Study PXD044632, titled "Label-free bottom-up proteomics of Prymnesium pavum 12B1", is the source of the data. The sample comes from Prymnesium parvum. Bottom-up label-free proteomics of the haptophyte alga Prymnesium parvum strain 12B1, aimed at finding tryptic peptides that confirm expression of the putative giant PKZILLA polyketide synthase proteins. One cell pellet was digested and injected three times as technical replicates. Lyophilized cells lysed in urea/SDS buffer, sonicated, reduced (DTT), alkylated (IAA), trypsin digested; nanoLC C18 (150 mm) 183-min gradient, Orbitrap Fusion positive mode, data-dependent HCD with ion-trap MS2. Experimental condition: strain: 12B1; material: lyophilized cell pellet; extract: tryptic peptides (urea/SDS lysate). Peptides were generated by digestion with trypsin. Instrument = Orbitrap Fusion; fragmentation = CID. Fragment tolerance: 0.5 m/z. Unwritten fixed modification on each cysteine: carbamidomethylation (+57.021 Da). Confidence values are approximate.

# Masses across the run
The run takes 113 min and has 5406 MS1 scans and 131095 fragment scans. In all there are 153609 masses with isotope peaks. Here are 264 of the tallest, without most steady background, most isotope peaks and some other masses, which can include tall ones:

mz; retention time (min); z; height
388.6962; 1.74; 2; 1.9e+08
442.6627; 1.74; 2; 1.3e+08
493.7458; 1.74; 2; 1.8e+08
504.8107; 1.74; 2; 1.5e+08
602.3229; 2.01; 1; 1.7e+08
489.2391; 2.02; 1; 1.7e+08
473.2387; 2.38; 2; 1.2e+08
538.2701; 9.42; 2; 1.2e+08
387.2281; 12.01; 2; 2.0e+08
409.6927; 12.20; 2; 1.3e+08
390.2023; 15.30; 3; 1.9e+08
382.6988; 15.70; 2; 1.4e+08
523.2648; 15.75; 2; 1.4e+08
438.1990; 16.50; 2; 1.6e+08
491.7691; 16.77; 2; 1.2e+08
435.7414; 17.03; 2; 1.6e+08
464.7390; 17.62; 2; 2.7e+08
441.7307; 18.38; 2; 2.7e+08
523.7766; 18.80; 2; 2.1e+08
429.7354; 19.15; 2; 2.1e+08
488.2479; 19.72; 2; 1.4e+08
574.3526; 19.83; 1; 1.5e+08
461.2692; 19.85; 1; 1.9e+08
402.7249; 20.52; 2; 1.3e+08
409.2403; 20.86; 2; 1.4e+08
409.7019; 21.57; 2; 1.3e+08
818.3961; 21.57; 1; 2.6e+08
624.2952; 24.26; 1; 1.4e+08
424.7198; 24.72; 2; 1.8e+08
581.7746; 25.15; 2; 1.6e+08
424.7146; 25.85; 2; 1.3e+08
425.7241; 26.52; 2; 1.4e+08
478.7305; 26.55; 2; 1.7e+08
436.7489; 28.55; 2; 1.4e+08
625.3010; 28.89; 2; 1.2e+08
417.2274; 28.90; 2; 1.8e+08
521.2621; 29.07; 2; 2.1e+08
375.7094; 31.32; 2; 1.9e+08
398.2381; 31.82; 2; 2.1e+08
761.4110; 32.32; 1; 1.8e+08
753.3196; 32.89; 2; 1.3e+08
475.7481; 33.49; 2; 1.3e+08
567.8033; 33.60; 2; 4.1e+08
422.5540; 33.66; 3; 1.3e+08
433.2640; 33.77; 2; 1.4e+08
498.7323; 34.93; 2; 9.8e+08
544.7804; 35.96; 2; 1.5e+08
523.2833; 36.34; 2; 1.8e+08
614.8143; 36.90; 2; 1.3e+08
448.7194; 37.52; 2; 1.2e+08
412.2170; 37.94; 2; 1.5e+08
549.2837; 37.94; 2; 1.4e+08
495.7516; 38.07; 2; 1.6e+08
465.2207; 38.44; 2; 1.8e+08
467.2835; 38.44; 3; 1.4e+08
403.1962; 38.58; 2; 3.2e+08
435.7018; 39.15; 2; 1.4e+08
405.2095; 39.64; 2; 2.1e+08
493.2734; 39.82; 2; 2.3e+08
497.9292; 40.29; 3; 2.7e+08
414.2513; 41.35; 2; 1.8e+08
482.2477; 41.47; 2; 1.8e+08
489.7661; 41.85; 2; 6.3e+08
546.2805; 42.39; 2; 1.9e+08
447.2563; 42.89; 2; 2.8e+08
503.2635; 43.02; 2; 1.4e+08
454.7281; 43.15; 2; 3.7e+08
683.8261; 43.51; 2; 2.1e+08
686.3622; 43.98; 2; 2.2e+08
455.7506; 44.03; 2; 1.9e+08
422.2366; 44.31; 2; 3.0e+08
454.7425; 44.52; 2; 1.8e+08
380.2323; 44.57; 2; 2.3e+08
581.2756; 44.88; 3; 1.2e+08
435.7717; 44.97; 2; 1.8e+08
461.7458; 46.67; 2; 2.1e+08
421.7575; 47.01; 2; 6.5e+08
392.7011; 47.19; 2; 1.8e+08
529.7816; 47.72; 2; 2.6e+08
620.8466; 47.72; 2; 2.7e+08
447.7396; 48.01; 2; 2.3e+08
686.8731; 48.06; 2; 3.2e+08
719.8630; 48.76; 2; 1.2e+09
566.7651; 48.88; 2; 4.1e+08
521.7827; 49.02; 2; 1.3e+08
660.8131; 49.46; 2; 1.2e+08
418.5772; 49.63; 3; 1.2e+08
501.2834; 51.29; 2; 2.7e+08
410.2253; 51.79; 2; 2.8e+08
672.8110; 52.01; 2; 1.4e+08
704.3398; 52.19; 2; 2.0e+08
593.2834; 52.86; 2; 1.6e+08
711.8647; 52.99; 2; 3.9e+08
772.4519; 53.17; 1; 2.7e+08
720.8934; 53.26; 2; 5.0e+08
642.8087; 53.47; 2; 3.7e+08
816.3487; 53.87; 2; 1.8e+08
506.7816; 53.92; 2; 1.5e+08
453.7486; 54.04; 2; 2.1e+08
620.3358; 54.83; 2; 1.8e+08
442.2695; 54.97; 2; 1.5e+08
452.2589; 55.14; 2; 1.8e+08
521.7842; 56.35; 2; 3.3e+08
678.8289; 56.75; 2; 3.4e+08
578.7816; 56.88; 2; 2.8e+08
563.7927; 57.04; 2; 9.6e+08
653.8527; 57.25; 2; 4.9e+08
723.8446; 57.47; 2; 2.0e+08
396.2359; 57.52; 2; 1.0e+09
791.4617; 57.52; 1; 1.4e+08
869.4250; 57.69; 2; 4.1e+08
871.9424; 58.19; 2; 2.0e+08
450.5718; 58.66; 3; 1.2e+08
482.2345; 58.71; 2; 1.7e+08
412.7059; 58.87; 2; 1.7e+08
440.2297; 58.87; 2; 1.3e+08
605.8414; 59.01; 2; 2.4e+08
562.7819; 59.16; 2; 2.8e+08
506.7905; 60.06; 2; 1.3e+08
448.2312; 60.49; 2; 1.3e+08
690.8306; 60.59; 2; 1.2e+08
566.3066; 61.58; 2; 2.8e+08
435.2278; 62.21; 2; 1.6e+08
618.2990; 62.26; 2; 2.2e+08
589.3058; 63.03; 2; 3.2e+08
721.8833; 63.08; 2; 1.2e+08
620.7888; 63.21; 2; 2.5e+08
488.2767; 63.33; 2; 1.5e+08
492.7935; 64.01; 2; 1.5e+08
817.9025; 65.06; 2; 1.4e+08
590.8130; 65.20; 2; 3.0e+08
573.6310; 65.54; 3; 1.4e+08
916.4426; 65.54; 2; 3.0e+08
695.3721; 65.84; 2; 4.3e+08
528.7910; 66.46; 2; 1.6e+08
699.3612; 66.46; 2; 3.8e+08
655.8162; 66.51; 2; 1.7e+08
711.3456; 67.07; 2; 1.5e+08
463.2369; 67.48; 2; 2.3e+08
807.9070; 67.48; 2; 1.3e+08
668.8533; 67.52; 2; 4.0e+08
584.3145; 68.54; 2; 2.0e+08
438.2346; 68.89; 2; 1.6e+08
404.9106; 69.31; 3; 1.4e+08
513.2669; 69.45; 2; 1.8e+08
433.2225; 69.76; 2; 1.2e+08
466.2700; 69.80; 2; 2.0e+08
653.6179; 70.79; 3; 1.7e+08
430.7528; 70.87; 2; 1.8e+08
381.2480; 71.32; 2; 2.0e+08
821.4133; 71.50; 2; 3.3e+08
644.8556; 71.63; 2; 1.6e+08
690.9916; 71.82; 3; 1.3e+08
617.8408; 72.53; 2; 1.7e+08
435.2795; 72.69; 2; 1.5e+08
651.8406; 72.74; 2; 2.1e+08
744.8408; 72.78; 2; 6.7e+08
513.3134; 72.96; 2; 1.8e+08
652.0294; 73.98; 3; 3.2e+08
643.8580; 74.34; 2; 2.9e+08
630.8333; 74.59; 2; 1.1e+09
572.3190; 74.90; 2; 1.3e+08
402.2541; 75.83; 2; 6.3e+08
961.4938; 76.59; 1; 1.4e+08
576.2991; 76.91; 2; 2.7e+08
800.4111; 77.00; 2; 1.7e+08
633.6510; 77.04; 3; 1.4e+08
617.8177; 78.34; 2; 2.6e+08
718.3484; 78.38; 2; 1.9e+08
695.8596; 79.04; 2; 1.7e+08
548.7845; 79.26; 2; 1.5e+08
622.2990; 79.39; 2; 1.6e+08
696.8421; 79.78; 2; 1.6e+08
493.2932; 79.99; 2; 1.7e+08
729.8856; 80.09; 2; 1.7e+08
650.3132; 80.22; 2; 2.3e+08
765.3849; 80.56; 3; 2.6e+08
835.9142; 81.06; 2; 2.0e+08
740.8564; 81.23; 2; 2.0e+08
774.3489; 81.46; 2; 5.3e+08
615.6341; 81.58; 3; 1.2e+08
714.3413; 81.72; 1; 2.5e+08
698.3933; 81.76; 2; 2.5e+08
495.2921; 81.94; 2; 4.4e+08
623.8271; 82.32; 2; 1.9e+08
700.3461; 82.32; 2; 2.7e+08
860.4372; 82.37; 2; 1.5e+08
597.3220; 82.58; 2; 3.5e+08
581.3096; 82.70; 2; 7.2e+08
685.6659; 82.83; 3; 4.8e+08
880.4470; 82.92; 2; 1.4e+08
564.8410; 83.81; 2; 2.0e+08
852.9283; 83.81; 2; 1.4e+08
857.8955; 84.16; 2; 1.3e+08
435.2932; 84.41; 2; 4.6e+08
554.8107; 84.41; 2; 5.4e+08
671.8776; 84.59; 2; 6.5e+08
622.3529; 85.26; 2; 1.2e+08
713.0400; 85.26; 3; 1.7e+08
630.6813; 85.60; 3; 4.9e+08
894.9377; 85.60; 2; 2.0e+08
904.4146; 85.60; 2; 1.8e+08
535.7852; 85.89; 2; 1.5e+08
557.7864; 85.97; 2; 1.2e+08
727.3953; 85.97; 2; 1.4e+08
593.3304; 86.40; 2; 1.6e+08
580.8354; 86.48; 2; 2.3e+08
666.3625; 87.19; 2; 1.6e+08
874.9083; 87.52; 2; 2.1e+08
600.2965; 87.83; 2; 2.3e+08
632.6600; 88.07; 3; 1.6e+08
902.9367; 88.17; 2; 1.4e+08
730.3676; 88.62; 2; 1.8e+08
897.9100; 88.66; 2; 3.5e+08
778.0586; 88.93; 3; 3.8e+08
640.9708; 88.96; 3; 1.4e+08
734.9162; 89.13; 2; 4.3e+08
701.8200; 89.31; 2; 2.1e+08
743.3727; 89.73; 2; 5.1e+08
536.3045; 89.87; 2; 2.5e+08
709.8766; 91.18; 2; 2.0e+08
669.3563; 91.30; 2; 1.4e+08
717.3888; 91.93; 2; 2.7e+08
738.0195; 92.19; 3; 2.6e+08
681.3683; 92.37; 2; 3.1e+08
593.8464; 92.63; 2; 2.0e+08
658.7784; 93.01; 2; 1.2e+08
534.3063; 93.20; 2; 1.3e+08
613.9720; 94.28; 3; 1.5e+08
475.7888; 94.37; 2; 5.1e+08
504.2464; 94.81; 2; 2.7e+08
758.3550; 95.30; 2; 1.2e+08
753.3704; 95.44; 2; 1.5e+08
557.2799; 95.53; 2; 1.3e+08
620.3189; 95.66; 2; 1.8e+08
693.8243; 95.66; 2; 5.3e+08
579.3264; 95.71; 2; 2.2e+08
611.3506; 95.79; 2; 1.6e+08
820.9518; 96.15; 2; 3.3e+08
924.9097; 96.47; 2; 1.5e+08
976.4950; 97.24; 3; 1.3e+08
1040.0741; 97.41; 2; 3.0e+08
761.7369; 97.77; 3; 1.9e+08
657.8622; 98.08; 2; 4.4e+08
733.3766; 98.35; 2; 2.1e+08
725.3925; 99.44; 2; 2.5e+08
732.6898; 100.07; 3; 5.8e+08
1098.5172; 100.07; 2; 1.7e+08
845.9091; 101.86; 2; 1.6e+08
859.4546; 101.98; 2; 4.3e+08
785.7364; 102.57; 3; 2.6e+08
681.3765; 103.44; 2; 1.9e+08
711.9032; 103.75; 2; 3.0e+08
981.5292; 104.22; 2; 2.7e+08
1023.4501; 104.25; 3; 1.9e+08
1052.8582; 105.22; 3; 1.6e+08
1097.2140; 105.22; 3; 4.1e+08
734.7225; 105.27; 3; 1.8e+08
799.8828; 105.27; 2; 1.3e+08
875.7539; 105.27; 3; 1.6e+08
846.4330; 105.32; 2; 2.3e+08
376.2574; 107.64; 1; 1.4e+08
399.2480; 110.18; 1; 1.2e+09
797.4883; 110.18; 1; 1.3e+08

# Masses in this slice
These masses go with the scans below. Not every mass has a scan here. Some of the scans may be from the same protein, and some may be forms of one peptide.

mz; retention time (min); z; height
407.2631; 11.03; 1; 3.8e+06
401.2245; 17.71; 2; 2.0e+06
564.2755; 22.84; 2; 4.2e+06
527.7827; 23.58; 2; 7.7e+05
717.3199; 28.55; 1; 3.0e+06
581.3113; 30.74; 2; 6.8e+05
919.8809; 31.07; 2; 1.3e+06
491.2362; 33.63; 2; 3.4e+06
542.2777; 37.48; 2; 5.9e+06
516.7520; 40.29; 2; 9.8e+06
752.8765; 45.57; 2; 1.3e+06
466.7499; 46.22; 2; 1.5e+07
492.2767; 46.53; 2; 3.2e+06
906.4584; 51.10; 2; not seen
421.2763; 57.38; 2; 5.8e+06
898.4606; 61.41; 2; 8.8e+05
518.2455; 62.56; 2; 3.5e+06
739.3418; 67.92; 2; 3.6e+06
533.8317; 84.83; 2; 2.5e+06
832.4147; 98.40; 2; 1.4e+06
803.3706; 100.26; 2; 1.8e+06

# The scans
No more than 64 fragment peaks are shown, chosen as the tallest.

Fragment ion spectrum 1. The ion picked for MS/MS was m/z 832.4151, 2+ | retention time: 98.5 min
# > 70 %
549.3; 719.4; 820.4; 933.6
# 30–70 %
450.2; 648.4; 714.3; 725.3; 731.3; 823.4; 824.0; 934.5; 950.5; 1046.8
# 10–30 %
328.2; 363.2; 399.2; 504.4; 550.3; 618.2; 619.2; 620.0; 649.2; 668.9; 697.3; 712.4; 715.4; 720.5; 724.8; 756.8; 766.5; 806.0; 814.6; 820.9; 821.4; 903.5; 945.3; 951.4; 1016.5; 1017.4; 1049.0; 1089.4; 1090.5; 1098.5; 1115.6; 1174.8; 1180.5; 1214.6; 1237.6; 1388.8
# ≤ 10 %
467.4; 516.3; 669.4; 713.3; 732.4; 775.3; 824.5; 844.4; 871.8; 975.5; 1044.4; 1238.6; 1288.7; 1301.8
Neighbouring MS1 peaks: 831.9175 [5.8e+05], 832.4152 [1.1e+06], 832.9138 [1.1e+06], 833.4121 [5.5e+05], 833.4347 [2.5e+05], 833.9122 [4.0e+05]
Best candidate: SQCNQILTAVVSGMR 99%
Ions assigned:
ion	m/z
y3	363.2
y4	450.2
y9²⁺	467.4
y5	549.3
y5 13C	550.3
b5	618.2
y6	648.4
b6-NH3	714.3
b6-NH3 13C	715.4
y7	719.4
y7 13C	720.5
y13²⁺	725.3
b6	731.3
b6 13C	732.4
y8	820.4
parent-H2O²⁺	823.4
b7	844.4
y9	933.6
y9 13C	934.5
b8	945.3
b9	1016.5
b9 13C	1017.4
y10	1046.8
b10-NH3	1098.5
b10	1115.6
y11	1174.8
b11	1214.6
y12	1288.7
b12	1301.8

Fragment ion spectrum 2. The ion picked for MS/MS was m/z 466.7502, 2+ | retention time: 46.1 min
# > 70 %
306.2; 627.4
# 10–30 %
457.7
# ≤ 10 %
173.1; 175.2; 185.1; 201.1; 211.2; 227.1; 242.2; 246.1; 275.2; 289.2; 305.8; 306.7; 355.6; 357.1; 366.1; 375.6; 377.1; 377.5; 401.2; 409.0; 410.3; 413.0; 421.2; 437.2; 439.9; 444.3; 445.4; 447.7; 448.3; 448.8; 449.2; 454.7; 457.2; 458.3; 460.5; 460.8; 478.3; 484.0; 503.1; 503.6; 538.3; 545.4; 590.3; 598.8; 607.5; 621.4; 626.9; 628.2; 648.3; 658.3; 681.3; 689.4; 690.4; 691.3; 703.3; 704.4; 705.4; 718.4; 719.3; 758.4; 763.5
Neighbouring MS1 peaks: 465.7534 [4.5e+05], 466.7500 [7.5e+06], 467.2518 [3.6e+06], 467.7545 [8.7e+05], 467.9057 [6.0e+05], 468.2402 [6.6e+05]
Best candidate: unknown

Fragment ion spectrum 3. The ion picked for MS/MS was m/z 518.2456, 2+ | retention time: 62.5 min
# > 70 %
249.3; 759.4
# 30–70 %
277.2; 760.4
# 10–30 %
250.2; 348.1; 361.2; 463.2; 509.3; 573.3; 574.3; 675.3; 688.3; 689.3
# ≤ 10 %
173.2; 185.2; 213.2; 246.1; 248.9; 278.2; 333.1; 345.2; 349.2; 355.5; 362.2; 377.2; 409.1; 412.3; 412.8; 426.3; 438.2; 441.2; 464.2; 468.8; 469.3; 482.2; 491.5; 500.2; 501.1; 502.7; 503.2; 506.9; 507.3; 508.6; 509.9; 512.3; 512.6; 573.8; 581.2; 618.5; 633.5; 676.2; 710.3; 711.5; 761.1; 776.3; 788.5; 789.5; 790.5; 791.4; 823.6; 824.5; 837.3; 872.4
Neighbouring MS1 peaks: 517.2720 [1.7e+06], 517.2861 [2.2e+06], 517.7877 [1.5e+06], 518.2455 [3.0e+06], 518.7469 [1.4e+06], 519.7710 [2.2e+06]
Best candidate: YIADPDWR 99%
Ions assigned:
ion	m/z
a2	249.3
b2	277.2
b3	348.1
y2	361.2
y2 13C	362.2
b4	463.2
b4 13C	464.2
parent-H2O²⁺	509.3
y4	573.3
b6	675.3
b6 13C	676.2
y5	688.3
y6	759.4
y6 13C	760.4

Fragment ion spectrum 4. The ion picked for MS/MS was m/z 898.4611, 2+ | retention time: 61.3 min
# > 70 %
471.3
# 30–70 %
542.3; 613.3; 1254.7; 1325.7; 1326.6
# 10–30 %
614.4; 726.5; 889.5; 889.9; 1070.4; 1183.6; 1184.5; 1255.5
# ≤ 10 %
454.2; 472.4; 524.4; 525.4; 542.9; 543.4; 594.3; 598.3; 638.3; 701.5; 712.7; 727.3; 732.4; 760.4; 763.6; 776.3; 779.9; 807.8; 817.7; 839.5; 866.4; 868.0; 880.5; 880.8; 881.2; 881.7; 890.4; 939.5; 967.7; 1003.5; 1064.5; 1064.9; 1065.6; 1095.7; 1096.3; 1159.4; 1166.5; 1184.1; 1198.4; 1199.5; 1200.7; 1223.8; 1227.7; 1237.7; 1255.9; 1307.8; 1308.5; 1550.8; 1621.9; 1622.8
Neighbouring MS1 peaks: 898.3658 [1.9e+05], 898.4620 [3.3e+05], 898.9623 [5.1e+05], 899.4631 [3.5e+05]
Best candidate: GAMGQQQQQLLAAPQAR 99%
Ions assigned:
ion	m/z
y4-NH3	454.2
y4	471.3
y4 13C	472.4
y5-H2O	524.4
y5-NH3	525.4
y5	542.3
y6	613.3
y6 13C	614.4
b7	701.5
y7	726.5
y7 13C	727.3
y8	839.5
parent-H2O²⁺	889.5
b9-H2O	939.5
y9	967.7
b10	1070.4
y10	1095.7
b11-NH3	1166.5
b11	1183.6
y11	1223.8
b12-NH3	1237.7
b12	1254.7
b12 13C	1255.5
b13-H2O	1307.8
b13	1325.7
b13 13C	1326.6
b15	1550.8
b16	1621.9

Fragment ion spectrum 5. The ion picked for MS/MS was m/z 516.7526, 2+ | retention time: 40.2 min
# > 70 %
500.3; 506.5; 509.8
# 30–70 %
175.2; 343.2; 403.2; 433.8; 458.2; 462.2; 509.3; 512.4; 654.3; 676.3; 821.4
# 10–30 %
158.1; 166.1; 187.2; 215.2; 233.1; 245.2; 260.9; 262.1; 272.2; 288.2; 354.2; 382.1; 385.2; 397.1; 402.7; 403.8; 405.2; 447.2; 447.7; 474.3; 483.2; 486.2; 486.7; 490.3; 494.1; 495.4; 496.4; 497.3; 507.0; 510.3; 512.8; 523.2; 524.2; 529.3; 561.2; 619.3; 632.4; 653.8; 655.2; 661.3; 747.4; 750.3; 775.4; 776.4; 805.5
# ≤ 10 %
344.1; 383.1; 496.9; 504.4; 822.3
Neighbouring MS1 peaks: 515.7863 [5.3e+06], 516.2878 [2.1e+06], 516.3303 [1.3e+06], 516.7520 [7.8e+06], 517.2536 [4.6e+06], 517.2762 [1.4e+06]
Best candidate: unknown

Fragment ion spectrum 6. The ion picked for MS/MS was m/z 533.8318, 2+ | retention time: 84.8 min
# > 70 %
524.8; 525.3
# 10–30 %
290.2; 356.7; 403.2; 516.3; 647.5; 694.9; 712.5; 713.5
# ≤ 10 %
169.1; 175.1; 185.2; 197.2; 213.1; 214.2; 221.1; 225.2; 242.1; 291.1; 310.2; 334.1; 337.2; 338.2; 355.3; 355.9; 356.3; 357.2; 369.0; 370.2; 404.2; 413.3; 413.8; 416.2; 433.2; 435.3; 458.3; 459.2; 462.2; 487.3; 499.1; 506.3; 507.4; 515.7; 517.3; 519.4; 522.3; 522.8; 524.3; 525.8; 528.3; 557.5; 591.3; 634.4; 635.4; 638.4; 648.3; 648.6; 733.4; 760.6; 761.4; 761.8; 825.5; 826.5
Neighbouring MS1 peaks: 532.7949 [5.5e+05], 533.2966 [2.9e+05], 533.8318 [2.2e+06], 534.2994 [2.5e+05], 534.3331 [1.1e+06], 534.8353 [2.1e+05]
Best candidate: QILPVIIDR 99%
Ions assigned:
ion	m/z
a2	214.2
b2	242.1
y2	290.2
b3-H2O	337.2
b3-NH3	338.2
b3	355.3
y6²⁺	356.7
y3	403.2
y3 13C	404.2
y7²⁺	413.3
b4-NH3	435.3
y4	516.3
y4 13C	517.3
parent-H2O²⁺	524.8
b6-NH3	647.5
b6-NH3 13C	648.3
y6	712.5
y6 13C	713.5
b7-NH3	760.6
b7-NH3 13C	761.4
y7	825.5
y7 13C	826.5

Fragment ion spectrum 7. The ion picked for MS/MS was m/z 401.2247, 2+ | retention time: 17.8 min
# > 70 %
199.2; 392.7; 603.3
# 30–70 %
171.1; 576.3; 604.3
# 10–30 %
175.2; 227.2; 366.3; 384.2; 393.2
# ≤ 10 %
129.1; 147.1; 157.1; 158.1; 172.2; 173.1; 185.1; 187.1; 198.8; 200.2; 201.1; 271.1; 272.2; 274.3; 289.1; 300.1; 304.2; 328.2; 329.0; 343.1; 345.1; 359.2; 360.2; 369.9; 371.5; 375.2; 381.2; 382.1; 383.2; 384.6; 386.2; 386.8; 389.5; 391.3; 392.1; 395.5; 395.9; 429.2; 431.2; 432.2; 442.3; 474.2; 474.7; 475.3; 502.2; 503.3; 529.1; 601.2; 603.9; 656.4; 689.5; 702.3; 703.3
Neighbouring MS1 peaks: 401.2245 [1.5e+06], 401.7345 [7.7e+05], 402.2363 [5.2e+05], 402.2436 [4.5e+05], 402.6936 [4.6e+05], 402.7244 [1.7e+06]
Best candidate: VVEEAVR 85%
Ions assigned:
ion	m/z
y1-H2O	157.1
a2	171.1
y1	175.2
b2	199.2
y2	274.3
a3	300.1
b3	328.2
y3	345.1
parent-H2O²⁺	392.1
parent-NH3²⁺	393.2
y4	474.2
y5	603.3

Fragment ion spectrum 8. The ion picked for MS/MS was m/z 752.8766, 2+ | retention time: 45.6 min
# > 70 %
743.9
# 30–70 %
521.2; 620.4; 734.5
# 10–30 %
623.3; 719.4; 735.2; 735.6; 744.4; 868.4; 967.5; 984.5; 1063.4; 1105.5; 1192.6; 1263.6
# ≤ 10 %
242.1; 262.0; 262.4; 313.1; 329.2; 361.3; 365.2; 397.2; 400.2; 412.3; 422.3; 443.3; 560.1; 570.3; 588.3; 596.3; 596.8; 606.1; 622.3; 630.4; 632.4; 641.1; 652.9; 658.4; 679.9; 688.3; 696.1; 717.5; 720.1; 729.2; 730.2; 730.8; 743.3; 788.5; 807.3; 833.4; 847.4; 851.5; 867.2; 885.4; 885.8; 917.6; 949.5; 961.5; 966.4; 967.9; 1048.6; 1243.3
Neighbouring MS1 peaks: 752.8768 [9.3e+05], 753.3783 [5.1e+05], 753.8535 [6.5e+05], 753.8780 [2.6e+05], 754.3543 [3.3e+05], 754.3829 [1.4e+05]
Best candidate: QLASGSNQVVCVSR 99%
Ions assigned:
ion	m/z
b2	242.1
y2	262.0
b3	313.1
y3	361.3
b4	400.2
y4	521.2
y11²⁺	596.8
y5	620.4
y12-H2O²⁺	623.3
y12²⁺	632.4
b7	658.4
y6	719.4
parent-H2O²⁺	743.9
y7	847.4
b9-NH3	868.4
b9	885.4
y8	961.5
b10-NH3	967.5
b10	984.5
y9	1048.6
y10	1105.5
y11	1192.6
y12	1263.6

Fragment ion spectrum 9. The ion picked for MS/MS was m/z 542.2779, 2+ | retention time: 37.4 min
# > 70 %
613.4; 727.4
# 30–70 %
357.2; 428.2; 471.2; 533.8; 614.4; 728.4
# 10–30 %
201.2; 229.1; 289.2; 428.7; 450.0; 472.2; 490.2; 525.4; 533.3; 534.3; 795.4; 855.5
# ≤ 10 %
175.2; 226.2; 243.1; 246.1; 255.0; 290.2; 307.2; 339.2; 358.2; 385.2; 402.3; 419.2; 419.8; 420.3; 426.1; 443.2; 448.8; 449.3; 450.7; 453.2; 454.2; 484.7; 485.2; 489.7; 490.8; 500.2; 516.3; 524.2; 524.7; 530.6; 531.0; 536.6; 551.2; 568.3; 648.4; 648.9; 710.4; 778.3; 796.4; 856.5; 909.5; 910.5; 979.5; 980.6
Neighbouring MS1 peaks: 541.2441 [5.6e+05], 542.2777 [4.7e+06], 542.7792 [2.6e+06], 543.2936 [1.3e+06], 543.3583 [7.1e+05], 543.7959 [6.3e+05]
Best candidate: DLQNPNLNR 99%
Ions assigned:
ion	m/z
y1	175.2
a2	201.2
b2	229.1
y2	289.2
y5²⁺	307.2
b3-H2O	339.2
b3	357.2
b3 13C	358.2
y3-NH3	385.2
y3	402.3
y7²⁺	428.2
a4	443.2
b4-H2O	453.2
b4	471.2
b4 13C	472.2
y4	516.3
parent-H2O²⁺	533.3
b5-NH3	551.2
b5	568.3
y5	613.4
y5 13C	614.4
y6-NH3	710.4
y6	727.4
y6 13C	728.4
b7	795.4
b7 13C	796.4
y7	855.5
y7 13C	856.5
b8	909.5

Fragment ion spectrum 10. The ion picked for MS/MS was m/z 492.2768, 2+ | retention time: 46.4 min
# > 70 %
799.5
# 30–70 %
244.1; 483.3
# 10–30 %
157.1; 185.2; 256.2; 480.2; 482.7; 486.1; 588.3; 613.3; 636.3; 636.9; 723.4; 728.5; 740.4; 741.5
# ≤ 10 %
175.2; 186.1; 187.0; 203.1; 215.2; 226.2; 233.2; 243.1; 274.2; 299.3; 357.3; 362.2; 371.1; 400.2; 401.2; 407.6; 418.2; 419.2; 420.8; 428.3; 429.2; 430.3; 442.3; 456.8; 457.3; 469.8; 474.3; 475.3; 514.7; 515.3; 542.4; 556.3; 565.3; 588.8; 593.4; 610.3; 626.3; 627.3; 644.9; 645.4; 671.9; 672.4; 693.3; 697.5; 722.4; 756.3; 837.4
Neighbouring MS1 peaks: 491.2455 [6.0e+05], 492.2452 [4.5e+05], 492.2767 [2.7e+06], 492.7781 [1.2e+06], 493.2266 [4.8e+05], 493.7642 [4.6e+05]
Best candidate: ALADANALPK 99%
Ions assigned:
ion	m/z
a2	157.1
b2	185.2
y2-H2O	226.2
y2	244.1
b3	256.2
y3	357.3
b4	371.1
y8²⁺	400.2
y4	428.3
b5	442.3
y9²⁺	456.8
parent-H2O²⁺	483.3
y5	542.4
b6	556.3
b7-NH3	610.3
y6	613.3
b7	627.3
b8-H2O	722.4
b8-NH3	723.4
y7	728.5
b8	740.4
b8 13C	741.5
y8	799.5
b9	837.4

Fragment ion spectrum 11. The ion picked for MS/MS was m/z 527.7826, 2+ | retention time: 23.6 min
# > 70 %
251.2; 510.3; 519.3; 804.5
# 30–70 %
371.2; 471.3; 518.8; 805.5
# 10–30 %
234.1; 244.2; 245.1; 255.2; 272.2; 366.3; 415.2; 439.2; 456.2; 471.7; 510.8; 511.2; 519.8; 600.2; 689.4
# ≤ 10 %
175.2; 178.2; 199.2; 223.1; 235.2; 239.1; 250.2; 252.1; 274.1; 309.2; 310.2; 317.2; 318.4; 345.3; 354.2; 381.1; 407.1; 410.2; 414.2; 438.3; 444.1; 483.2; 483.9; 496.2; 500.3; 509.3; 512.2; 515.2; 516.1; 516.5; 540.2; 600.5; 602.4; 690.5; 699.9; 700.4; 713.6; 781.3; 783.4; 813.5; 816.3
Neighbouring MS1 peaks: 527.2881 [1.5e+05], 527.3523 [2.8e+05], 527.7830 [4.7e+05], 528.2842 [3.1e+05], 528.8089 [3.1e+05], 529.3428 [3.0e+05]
Best candidate: LHDSSGLAVR 99%
Ions assigned:
ion	m/z
y1	175.2
a2	223.1
b2-NH3	234.1
b2	251.2
y3	345.3
b3	366.3
y9²⁺	471.3
parent-H2O²⁺	518.8
y6	602.4
y7	689.4
y7 13C	690.5
y8	804.5
y8 13C	805.5

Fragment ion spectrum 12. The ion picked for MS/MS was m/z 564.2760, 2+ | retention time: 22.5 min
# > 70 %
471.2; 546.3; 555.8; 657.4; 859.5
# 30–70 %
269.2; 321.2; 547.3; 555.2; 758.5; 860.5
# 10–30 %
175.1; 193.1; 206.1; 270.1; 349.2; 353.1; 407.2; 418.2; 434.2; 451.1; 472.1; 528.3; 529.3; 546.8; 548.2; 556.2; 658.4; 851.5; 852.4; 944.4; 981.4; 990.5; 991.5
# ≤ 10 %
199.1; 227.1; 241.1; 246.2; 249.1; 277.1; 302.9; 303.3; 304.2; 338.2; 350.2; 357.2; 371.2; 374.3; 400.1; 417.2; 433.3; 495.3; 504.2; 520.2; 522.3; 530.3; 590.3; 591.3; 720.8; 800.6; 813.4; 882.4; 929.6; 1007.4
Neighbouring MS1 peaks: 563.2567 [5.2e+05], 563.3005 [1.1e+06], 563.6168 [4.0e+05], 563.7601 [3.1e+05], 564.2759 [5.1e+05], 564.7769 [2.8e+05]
Best candidate: HMSDPSVQVK 99%
Ions assigned:
ion	m/z
a2	241.1
y2	246.2
b2	269.2
b3-H2O	338.2
y3-NH3	357.2
y3	374.3
b4	471.2
b4 13C	472.1
parent-H2O²⁺	555.2
y6	657.4
y6 13C	658.4
y8	859.5
y8 13C	860.5
b8	882.4
b9	981.4
y9	990.5

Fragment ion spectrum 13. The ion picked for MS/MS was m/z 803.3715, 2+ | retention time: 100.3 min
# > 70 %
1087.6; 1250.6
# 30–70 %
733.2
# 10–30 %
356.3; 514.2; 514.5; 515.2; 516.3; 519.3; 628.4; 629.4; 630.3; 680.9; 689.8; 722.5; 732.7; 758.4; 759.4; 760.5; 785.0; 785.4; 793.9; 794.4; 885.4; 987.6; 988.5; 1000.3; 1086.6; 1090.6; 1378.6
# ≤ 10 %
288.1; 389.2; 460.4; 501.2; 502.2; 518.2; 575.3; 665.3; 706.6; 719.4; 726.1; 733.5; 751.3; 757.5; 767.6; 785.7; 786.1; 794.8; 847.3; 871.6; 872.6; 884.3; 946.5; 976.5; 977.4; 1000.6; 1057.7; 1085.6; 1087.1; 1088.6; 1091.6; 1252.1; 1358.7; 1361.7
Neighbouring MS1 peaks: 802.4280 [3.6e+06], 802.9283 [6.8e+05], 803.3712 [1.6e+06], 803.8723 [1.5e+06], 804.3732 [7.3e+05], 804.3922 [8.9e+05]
Best candidate: NLQYSDYFDALEK 99%
Ions assigned:
ion	m/z
b3	356.3
y3	389.2
y4	460.4
b4-H2O	501.2
b4	519.3
y5	575.3
y11-H2O²⁺	680.9
y11²⁺	689.8
y6	722.5
parent-H2O²⁺	794.4
y7	885.4
y8	1000.6
y9	1087.6
y9 13C	1088.6
y10	1250.6
y11-NH3	1361.7
y11	1378.6

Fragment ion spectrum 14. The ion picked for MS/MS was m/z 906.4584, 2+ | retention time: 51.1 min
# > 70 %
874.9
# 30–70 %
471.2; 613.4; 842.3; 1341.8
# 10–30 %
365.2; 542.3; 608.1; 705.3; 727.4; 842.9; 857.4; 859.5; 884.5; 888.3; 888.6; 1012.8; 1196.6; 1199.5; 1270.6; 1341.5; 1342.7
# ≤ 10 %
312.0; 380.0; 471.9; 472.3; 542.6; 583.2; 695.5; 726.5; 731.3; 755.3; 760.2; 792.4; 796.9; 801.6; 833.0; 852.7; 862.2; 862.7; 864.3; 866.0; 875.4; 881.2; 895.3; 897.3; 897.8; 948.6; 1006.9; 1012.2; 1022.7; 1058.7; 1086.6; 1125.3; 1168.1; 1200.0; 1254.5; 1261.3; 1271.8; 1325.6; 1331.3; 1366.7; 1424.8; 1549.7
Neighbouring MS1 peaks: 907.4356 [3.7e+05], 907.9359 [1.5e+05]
Compared with scan 4, this peptide measures about 15.99 Da heavier. Shared peaks include scan 4's y4, y5, y6 and y7. Moved by the same mass: scan 4's b10 to 1086.6, b11 to 1199.5, b12 to 1270.6, b13 to 1341.8.
Best candidate: GAM[Oxidation]GQQQQQLLAAPQAR 90%
Ions assigned:
ion	m/z
y4	471.2
y5	542.3
y6	613.4
y7	726.5
y15²⁺	842.3
parent-H2O²⁺	897.3
b10	1086.6
b11	1199.5
b12	1270.6
b12 13C	1271.8
b13	1341.8
b13 13C	1342.7
b15-NH3	1549.7

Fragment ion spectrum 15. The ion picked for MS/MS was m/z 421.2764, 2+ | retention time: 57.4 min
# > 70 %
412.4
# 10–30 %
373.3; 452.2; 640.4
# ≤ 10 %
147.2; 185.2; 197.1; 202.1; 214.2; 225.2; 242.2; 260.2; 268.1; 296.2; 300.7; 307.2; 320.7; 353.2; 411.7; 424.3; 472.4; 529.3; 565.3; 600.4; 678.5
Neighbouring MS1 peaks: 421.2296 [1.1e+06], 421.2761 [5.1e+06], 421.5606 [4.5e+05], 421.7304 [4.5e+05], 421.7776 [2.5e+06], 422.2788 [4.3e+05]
Best candidate: QLAGVILK 98%
Ions assigned:
ion	m/z
y1	147.2
a2	214.2
b2-NH3	225.2
y2	260.2
b3-NH3	296.2
y6²⁺	300.7
b4-NH3	353.2
y3	373.3
parent-H2O²⁺	412.4
b5-NH3	452.2
y5	529.3
b6-NH3	565.3
y6	600.4
b7-NH3	678.5

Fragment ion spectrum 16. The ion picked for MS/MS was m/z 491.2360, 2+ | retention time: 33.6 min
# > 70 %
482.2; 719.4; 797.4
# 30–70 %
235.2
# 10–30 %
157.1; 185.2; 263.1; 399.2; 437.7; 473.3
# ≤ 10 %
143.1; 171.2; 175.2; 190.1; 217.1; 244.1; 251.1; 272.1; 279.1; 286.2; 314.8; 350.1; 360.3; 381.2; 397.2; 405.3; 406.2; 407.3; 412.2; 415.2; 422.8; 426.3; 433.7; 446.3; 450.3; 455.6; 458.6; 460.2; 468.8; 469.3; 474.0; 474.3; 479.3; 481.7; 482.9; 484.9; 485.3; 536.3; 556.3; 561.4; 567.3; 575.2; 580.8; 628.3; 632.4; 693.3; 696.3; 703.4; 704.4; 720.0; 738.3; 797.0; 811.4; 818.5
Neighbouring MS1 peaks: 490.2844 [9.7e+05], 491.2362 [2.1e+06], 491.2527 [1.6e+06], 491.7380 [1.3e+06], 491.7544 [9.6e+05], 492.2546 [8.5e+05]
Best candidate: AITECYPK 99%
Ions assigned:
ion	m/z
a2	157.1
b2	185.2
y2	244.1
b3	286.2
b4-H2O	397.2
y6²⁺	399.2
y3	407.3
b4	415.2
parent-H2O²⁺	482.2
y4	567.3
b5	575.2
y5	696.3
b6	738.3
y6	797.4

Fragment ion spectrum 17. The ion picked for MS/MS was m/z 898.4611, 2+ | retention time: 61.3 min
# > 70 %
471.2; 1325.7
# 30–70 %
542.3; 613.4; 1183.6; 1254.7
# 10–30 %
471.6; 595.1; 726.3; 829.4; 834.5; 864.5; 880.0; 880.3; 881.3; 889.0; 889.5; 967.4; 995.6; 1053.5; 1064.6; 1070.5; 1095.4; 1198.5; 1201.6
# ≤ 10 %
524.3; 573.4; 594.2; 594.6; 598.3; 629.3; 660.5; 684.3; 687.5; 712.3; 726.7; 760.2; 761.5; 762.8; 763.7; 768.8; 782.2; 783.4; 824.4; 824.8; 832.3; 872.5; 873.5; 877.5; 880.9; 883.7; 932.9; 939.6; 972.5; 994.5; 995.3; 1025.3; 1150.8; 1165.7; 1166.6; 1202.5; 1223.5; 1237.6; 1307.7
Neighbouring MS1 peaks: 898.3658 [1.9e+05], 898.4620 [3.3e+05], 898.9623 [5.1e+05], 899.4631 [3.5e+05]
The same precursor as scan 4 and at about the same time. The peaks in common include that scan's b13, y4, y5, y6, y7, y9, y10 and y11.
Best candidate: GAMGQQQQQLLAAPQAR 99%
Ions assigned:
ion	m/z
y4	471.2
y5-H2O	524.3
y5	542.3
b6	573.4
y6	613.4
b7-NH3	684.3
y7	726.3
b8	829.4
y15²⁺	834.5
parent-H2O²⁺	889.5
b9-H2O	939.6
y9	967.4
b10-NH3	1053.5
b10	1070.5
y10	1095.4
b11-H2O	1165.7
b11-NH3	1166.6
b11	1183.6
y11	1223.5
b12-NH3	1237.6
b12	1254.7
b13-H2O	1307.7
b13	1325.7

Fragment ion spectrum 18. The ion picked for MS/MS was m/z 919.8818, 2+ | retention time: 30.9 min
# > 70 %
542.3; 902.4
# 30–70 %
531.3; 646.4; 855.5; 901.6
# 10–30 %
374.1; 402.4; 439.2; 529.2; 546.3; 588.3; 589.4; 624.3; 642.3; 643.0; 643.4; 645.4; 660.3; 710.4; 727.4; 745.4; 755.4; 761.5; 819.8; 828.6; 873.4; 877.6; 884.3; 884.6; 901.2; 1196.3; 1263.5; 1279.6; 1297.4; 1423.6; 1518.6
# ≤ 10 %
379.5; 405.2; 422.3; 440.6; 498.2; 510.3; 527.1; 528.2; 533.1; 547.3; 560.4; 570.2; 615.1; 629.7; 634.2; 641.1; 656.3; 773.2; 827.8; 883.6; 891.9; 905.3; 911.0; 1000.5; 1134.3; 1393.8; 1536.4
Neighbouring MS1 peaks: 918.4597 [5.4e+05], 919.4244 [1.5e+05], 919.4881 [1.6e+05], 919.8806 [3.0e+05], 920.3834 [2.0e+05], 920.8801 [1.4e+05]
Best candidate: TVSQCECTDDTPAAGAR 99%
Ions assigned:
ion	m/z
y6	542.3
y7	643.4
y15²⁺	819.8
y9	873.4
parent-H2O²⁺	911.0
b10	1196.3
y12	1263.5
b11-H2O	1279.6
b11	1297.4
y13	1423.6
b14-H2O	1518.6

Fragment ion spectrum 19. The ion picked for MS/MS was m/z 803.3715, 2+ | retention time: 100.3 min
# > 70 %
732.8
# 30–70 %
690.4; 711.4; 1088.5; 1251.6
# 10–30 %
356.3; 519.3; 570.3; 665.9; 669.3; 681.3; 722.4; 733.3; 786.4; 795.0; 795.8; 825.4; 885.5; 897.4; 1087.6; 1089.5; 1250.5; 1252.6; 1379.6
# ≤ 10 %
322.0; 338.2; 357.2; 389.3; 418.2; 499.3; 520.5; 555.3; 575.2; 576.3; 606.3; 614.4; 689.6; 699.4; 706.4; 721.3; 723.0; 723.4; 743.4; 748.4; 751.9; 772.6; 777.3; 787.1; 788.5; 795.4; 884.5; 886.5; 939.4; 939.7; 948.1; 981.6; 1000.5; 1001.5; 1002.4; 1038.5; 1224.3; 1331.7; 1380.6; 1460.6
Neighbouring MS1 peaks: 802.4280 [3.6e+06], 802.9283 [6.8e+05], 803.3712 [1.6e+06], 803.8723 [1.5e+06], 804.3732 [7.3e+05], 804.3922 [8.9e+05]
The same precursor as scan 13 and at about the same time. The peaks in common include that scan's b4, y3, y5, y6, y7, y8, y9 and y10.
Best candidate: NLQYSDYFDALEK 99%
Ions assigned:
ion	m/z
b3-H2O	338.2
b3	356.3
y3	389.3
b4	519.3
y5	575.2
b5	606.3
b6	721.3
y6	722.4
b7	884.5
y7	885.5
y7 13C	886.5
y8	1000.5
y9	1087.6
y10	1250.5

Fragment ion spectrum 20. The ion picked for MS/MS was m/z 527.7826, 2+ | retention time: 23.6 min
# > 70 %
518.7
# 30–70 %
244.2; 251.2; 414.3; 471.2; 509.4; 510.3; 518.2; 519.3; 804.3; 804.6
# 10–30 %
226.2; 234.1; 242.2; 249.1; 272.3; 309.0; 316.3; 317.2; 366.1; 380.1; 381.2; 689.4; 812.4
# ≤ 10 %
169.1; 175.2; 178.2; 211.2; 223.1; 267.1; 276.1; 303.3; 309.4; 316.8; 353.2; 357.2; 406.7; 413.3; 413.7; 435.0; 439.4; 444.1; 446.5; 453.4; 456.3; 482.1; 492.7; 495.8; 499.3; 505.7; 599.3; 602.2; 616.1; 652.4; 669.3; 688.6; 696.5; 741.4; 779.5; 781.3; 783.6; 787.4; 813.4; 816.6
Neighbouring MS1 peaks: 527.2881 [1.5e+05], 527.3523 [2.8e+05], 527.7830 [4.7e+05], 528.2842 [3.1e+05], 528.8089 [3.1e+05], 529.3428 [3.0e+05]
Same precursor as scan 11 and at about the same time. Shared peaks include that scan's b2, b3, y1, y7, y8 and y9²⁺.
Best candidate: LHDSSGLAVR 99%
Ions assigned:
ion	m/z
y1	175.2
a2	223.1
b2-NH3	234.1
b2	251.2
b3	366.1
y9²⁺	471.2
parent-H2O²⁺	518.7
y7	689.4
b8	781.3
y8-NH3	787.4
y8	804.3

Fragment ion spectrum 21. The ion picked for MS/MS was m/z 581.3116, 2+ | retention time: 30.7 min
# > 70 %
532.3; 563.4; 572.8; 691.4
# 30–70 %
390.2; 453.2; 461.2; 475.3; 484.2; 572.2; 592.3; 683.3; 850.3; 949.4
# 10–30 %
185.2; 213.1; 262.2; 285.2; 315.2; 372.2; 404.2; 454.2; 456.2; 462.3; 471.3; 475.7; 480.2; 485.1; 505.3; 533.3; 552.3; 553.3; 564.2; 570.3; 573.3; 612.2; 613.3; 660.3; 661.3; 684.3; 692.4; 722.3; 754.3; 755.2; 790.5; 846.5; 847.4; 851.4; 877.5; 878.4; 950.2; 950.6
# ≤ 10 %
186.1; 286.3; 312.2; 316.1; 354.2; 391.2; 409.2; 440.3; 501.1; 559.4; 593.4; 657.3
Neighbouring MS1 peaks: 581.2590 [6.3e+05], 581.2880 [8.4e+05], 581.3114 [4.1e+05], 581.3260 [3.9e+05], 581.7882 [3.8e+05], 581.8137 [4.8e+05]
Best candidate: ANVSVVSTTQR 99%
Ions assigned:
ion	m/z
b2	186.1
b3 or y2-H2O	285.2
b4-H2O	354.2
b4	372.2
y3	404.2
b5-H2O	453.2
b5	471.3
y4	505.3
b6-H2O	552.3
b6	570.3
parent-H2O²⁺	572.8
y5	592.3
y5 13C	593.4
b7	657.3
y6	691.4
y6 13C	692.4
y7	790.5
y8	877.5
y8 13C	878.4

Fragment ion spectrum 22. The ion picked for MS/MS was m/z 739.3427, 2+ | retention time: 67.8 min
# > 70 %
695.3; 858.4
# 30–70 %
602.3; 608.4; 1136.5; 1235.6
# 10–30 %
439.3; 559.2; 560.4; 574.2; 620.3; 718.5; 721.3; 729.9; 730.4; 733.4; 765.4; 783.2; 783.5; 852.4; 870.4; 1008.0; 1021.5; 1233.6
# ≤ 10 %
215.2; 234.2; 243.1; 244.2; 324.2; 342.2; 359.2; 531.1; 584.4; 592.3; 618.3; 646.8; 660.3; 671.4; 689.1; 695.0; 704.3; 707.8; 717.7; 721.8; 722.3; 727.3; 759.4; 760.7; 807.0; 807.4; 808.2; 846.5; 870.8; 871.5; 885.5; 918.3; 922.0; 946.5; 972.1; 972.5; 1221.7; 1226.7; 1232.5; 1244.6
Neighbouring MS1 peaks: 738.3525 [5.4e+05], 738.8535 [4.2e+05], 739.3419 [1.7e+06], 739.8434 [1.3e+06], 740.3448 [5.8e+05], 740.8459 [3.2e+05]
Best candidate: EIVDYYSPNYSK 99%
Ions assigned:
ion	m/z
a2	215.2
y2	234.2
b2	243.1
b3-H2O	324.2
b3	342.2
b4-H2O	439.3
a5	592.3
b5-H2O	602.3
y5	608.4
y10²⁺	618.3
b5	620.3
y6	695.3
parent-H2O²⁺	730.4
b6-H2O	765.4
b6	783.5
b7-H2O	852.4
y7	858.4
b7	870.4
y8	1021.5
y9	1136.5
b10-H2O	1226.7
y10	1235.6
b10	1244.6

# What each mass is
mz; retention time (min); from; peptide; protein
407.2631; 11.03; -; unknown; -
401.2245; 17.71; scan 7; VVEEAVR; Uncharacterized protein (A0AB34JQX0)
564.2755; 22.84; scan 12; HMSDPSVQVK; Importin N-terminal domain-containing protein (A0AB34IZT8)
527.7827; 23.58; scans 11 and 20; LHDSSGLAVR; RCC1-like domain-containing protein (A0AB34K190)
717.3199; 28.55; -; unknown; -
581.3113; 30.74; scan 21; ANVSVVSTTQR; Association with the SNF1 complex (ASC) domain-containing protein (A0AB34IDC8)
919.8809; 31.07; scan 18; TVSQCECTDDTPAAGAR; Uncharacterized protein (A0AB34JQX0)
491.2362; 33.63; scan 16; AITECYPK; Sperm-associated antigen 6 (A0AB34JKE8)
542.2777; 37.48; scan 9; DLQNPNLNR; Importin N-terminal domain-containing protein (A0AB34IZT8)
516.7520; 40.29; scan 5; unknown; -
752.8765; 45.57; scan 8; QLASGSNQVVCVSR; RCC1-like domain-containing protein (A0AB34K190)
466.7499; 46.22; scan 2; unknown; -
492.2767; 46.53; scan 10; ALADANALPK; Sperm-associated antigen 6 (A0AB34JKE8)
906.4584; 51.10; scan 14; GAM[Oxidation]GQQQQQLLAAPQAR; Association with the SNF1 complex (ASC) domain-containing protein (A0AB34IDC8)
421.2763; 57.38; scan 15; QLAGVILK; Importin N-terminal domain-containing protein (A0AB34IZT8)
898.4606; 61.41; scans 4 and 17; GAMGQQQQQLLAAPQAR; Association with the SNF1 complex (ASC) domain-containing protein (A0AB34IDC8)
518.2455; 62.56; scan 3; YIADPDWR; Importin N-terminal domain-containing protein (A0AB34IZT8)
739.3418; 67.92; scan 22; EIVDYYSPNYSK; Sperm-associated antigen 6 (A0AB34JKE8)
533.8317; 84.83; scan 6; QILPVIIDR; Importin N-terminal domain-containing protein (A0AB34IZT8)
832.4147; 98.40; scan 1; SQCNQILTAVVSGMR; Importin N-terminal domain-containing protein (A0AB34IZT8)
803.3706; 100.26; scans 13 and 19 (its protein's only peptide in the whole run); NLQYSDYFDALEK; Uncharacterized protein (A0AB34K8G7) (rests on one peptide)

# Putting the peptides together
- Scans 1, 3, 6, 9, 12 and 15: 6 peptides of Importin N-terminal domain-containing protein (AB1Y20_006928, A0AB34IZT8). These scans cover residues 55-62, 168-182, 379-386, 421-430, 558-566 and 703-711 of its 876 residues.
- Scans 4, 14, 17 and 21: 2 peptides of Association with the SNF1 complex (ASC) domain-containing protein (AB1Y20_016648, A0AB34IDC8). These scans cover residues 198-208 and 233-249 of its 333 residues.
- Scans 7 and 18: 2 peptides of Uncharacterized protein (AB1Y20_018117, A0AB34JQX0). These scans cover residues 63-79 and 168-174 of its 210 residues.
- Scans 8, 11 and 20: 2 peptides of RCC1-like domain-containing protein (AB1Y20_015589, A0AB34K190). These scans cover residues 368-377 and 539-552 of its 610 residues.
- Scans 10, 16 and 22: 3 peptides of Sperm-associated antigen 6 (AB1Y20_022743, A0AB34JKE8). These scans cover residues 371-380 and 474-493 of its 506 residues.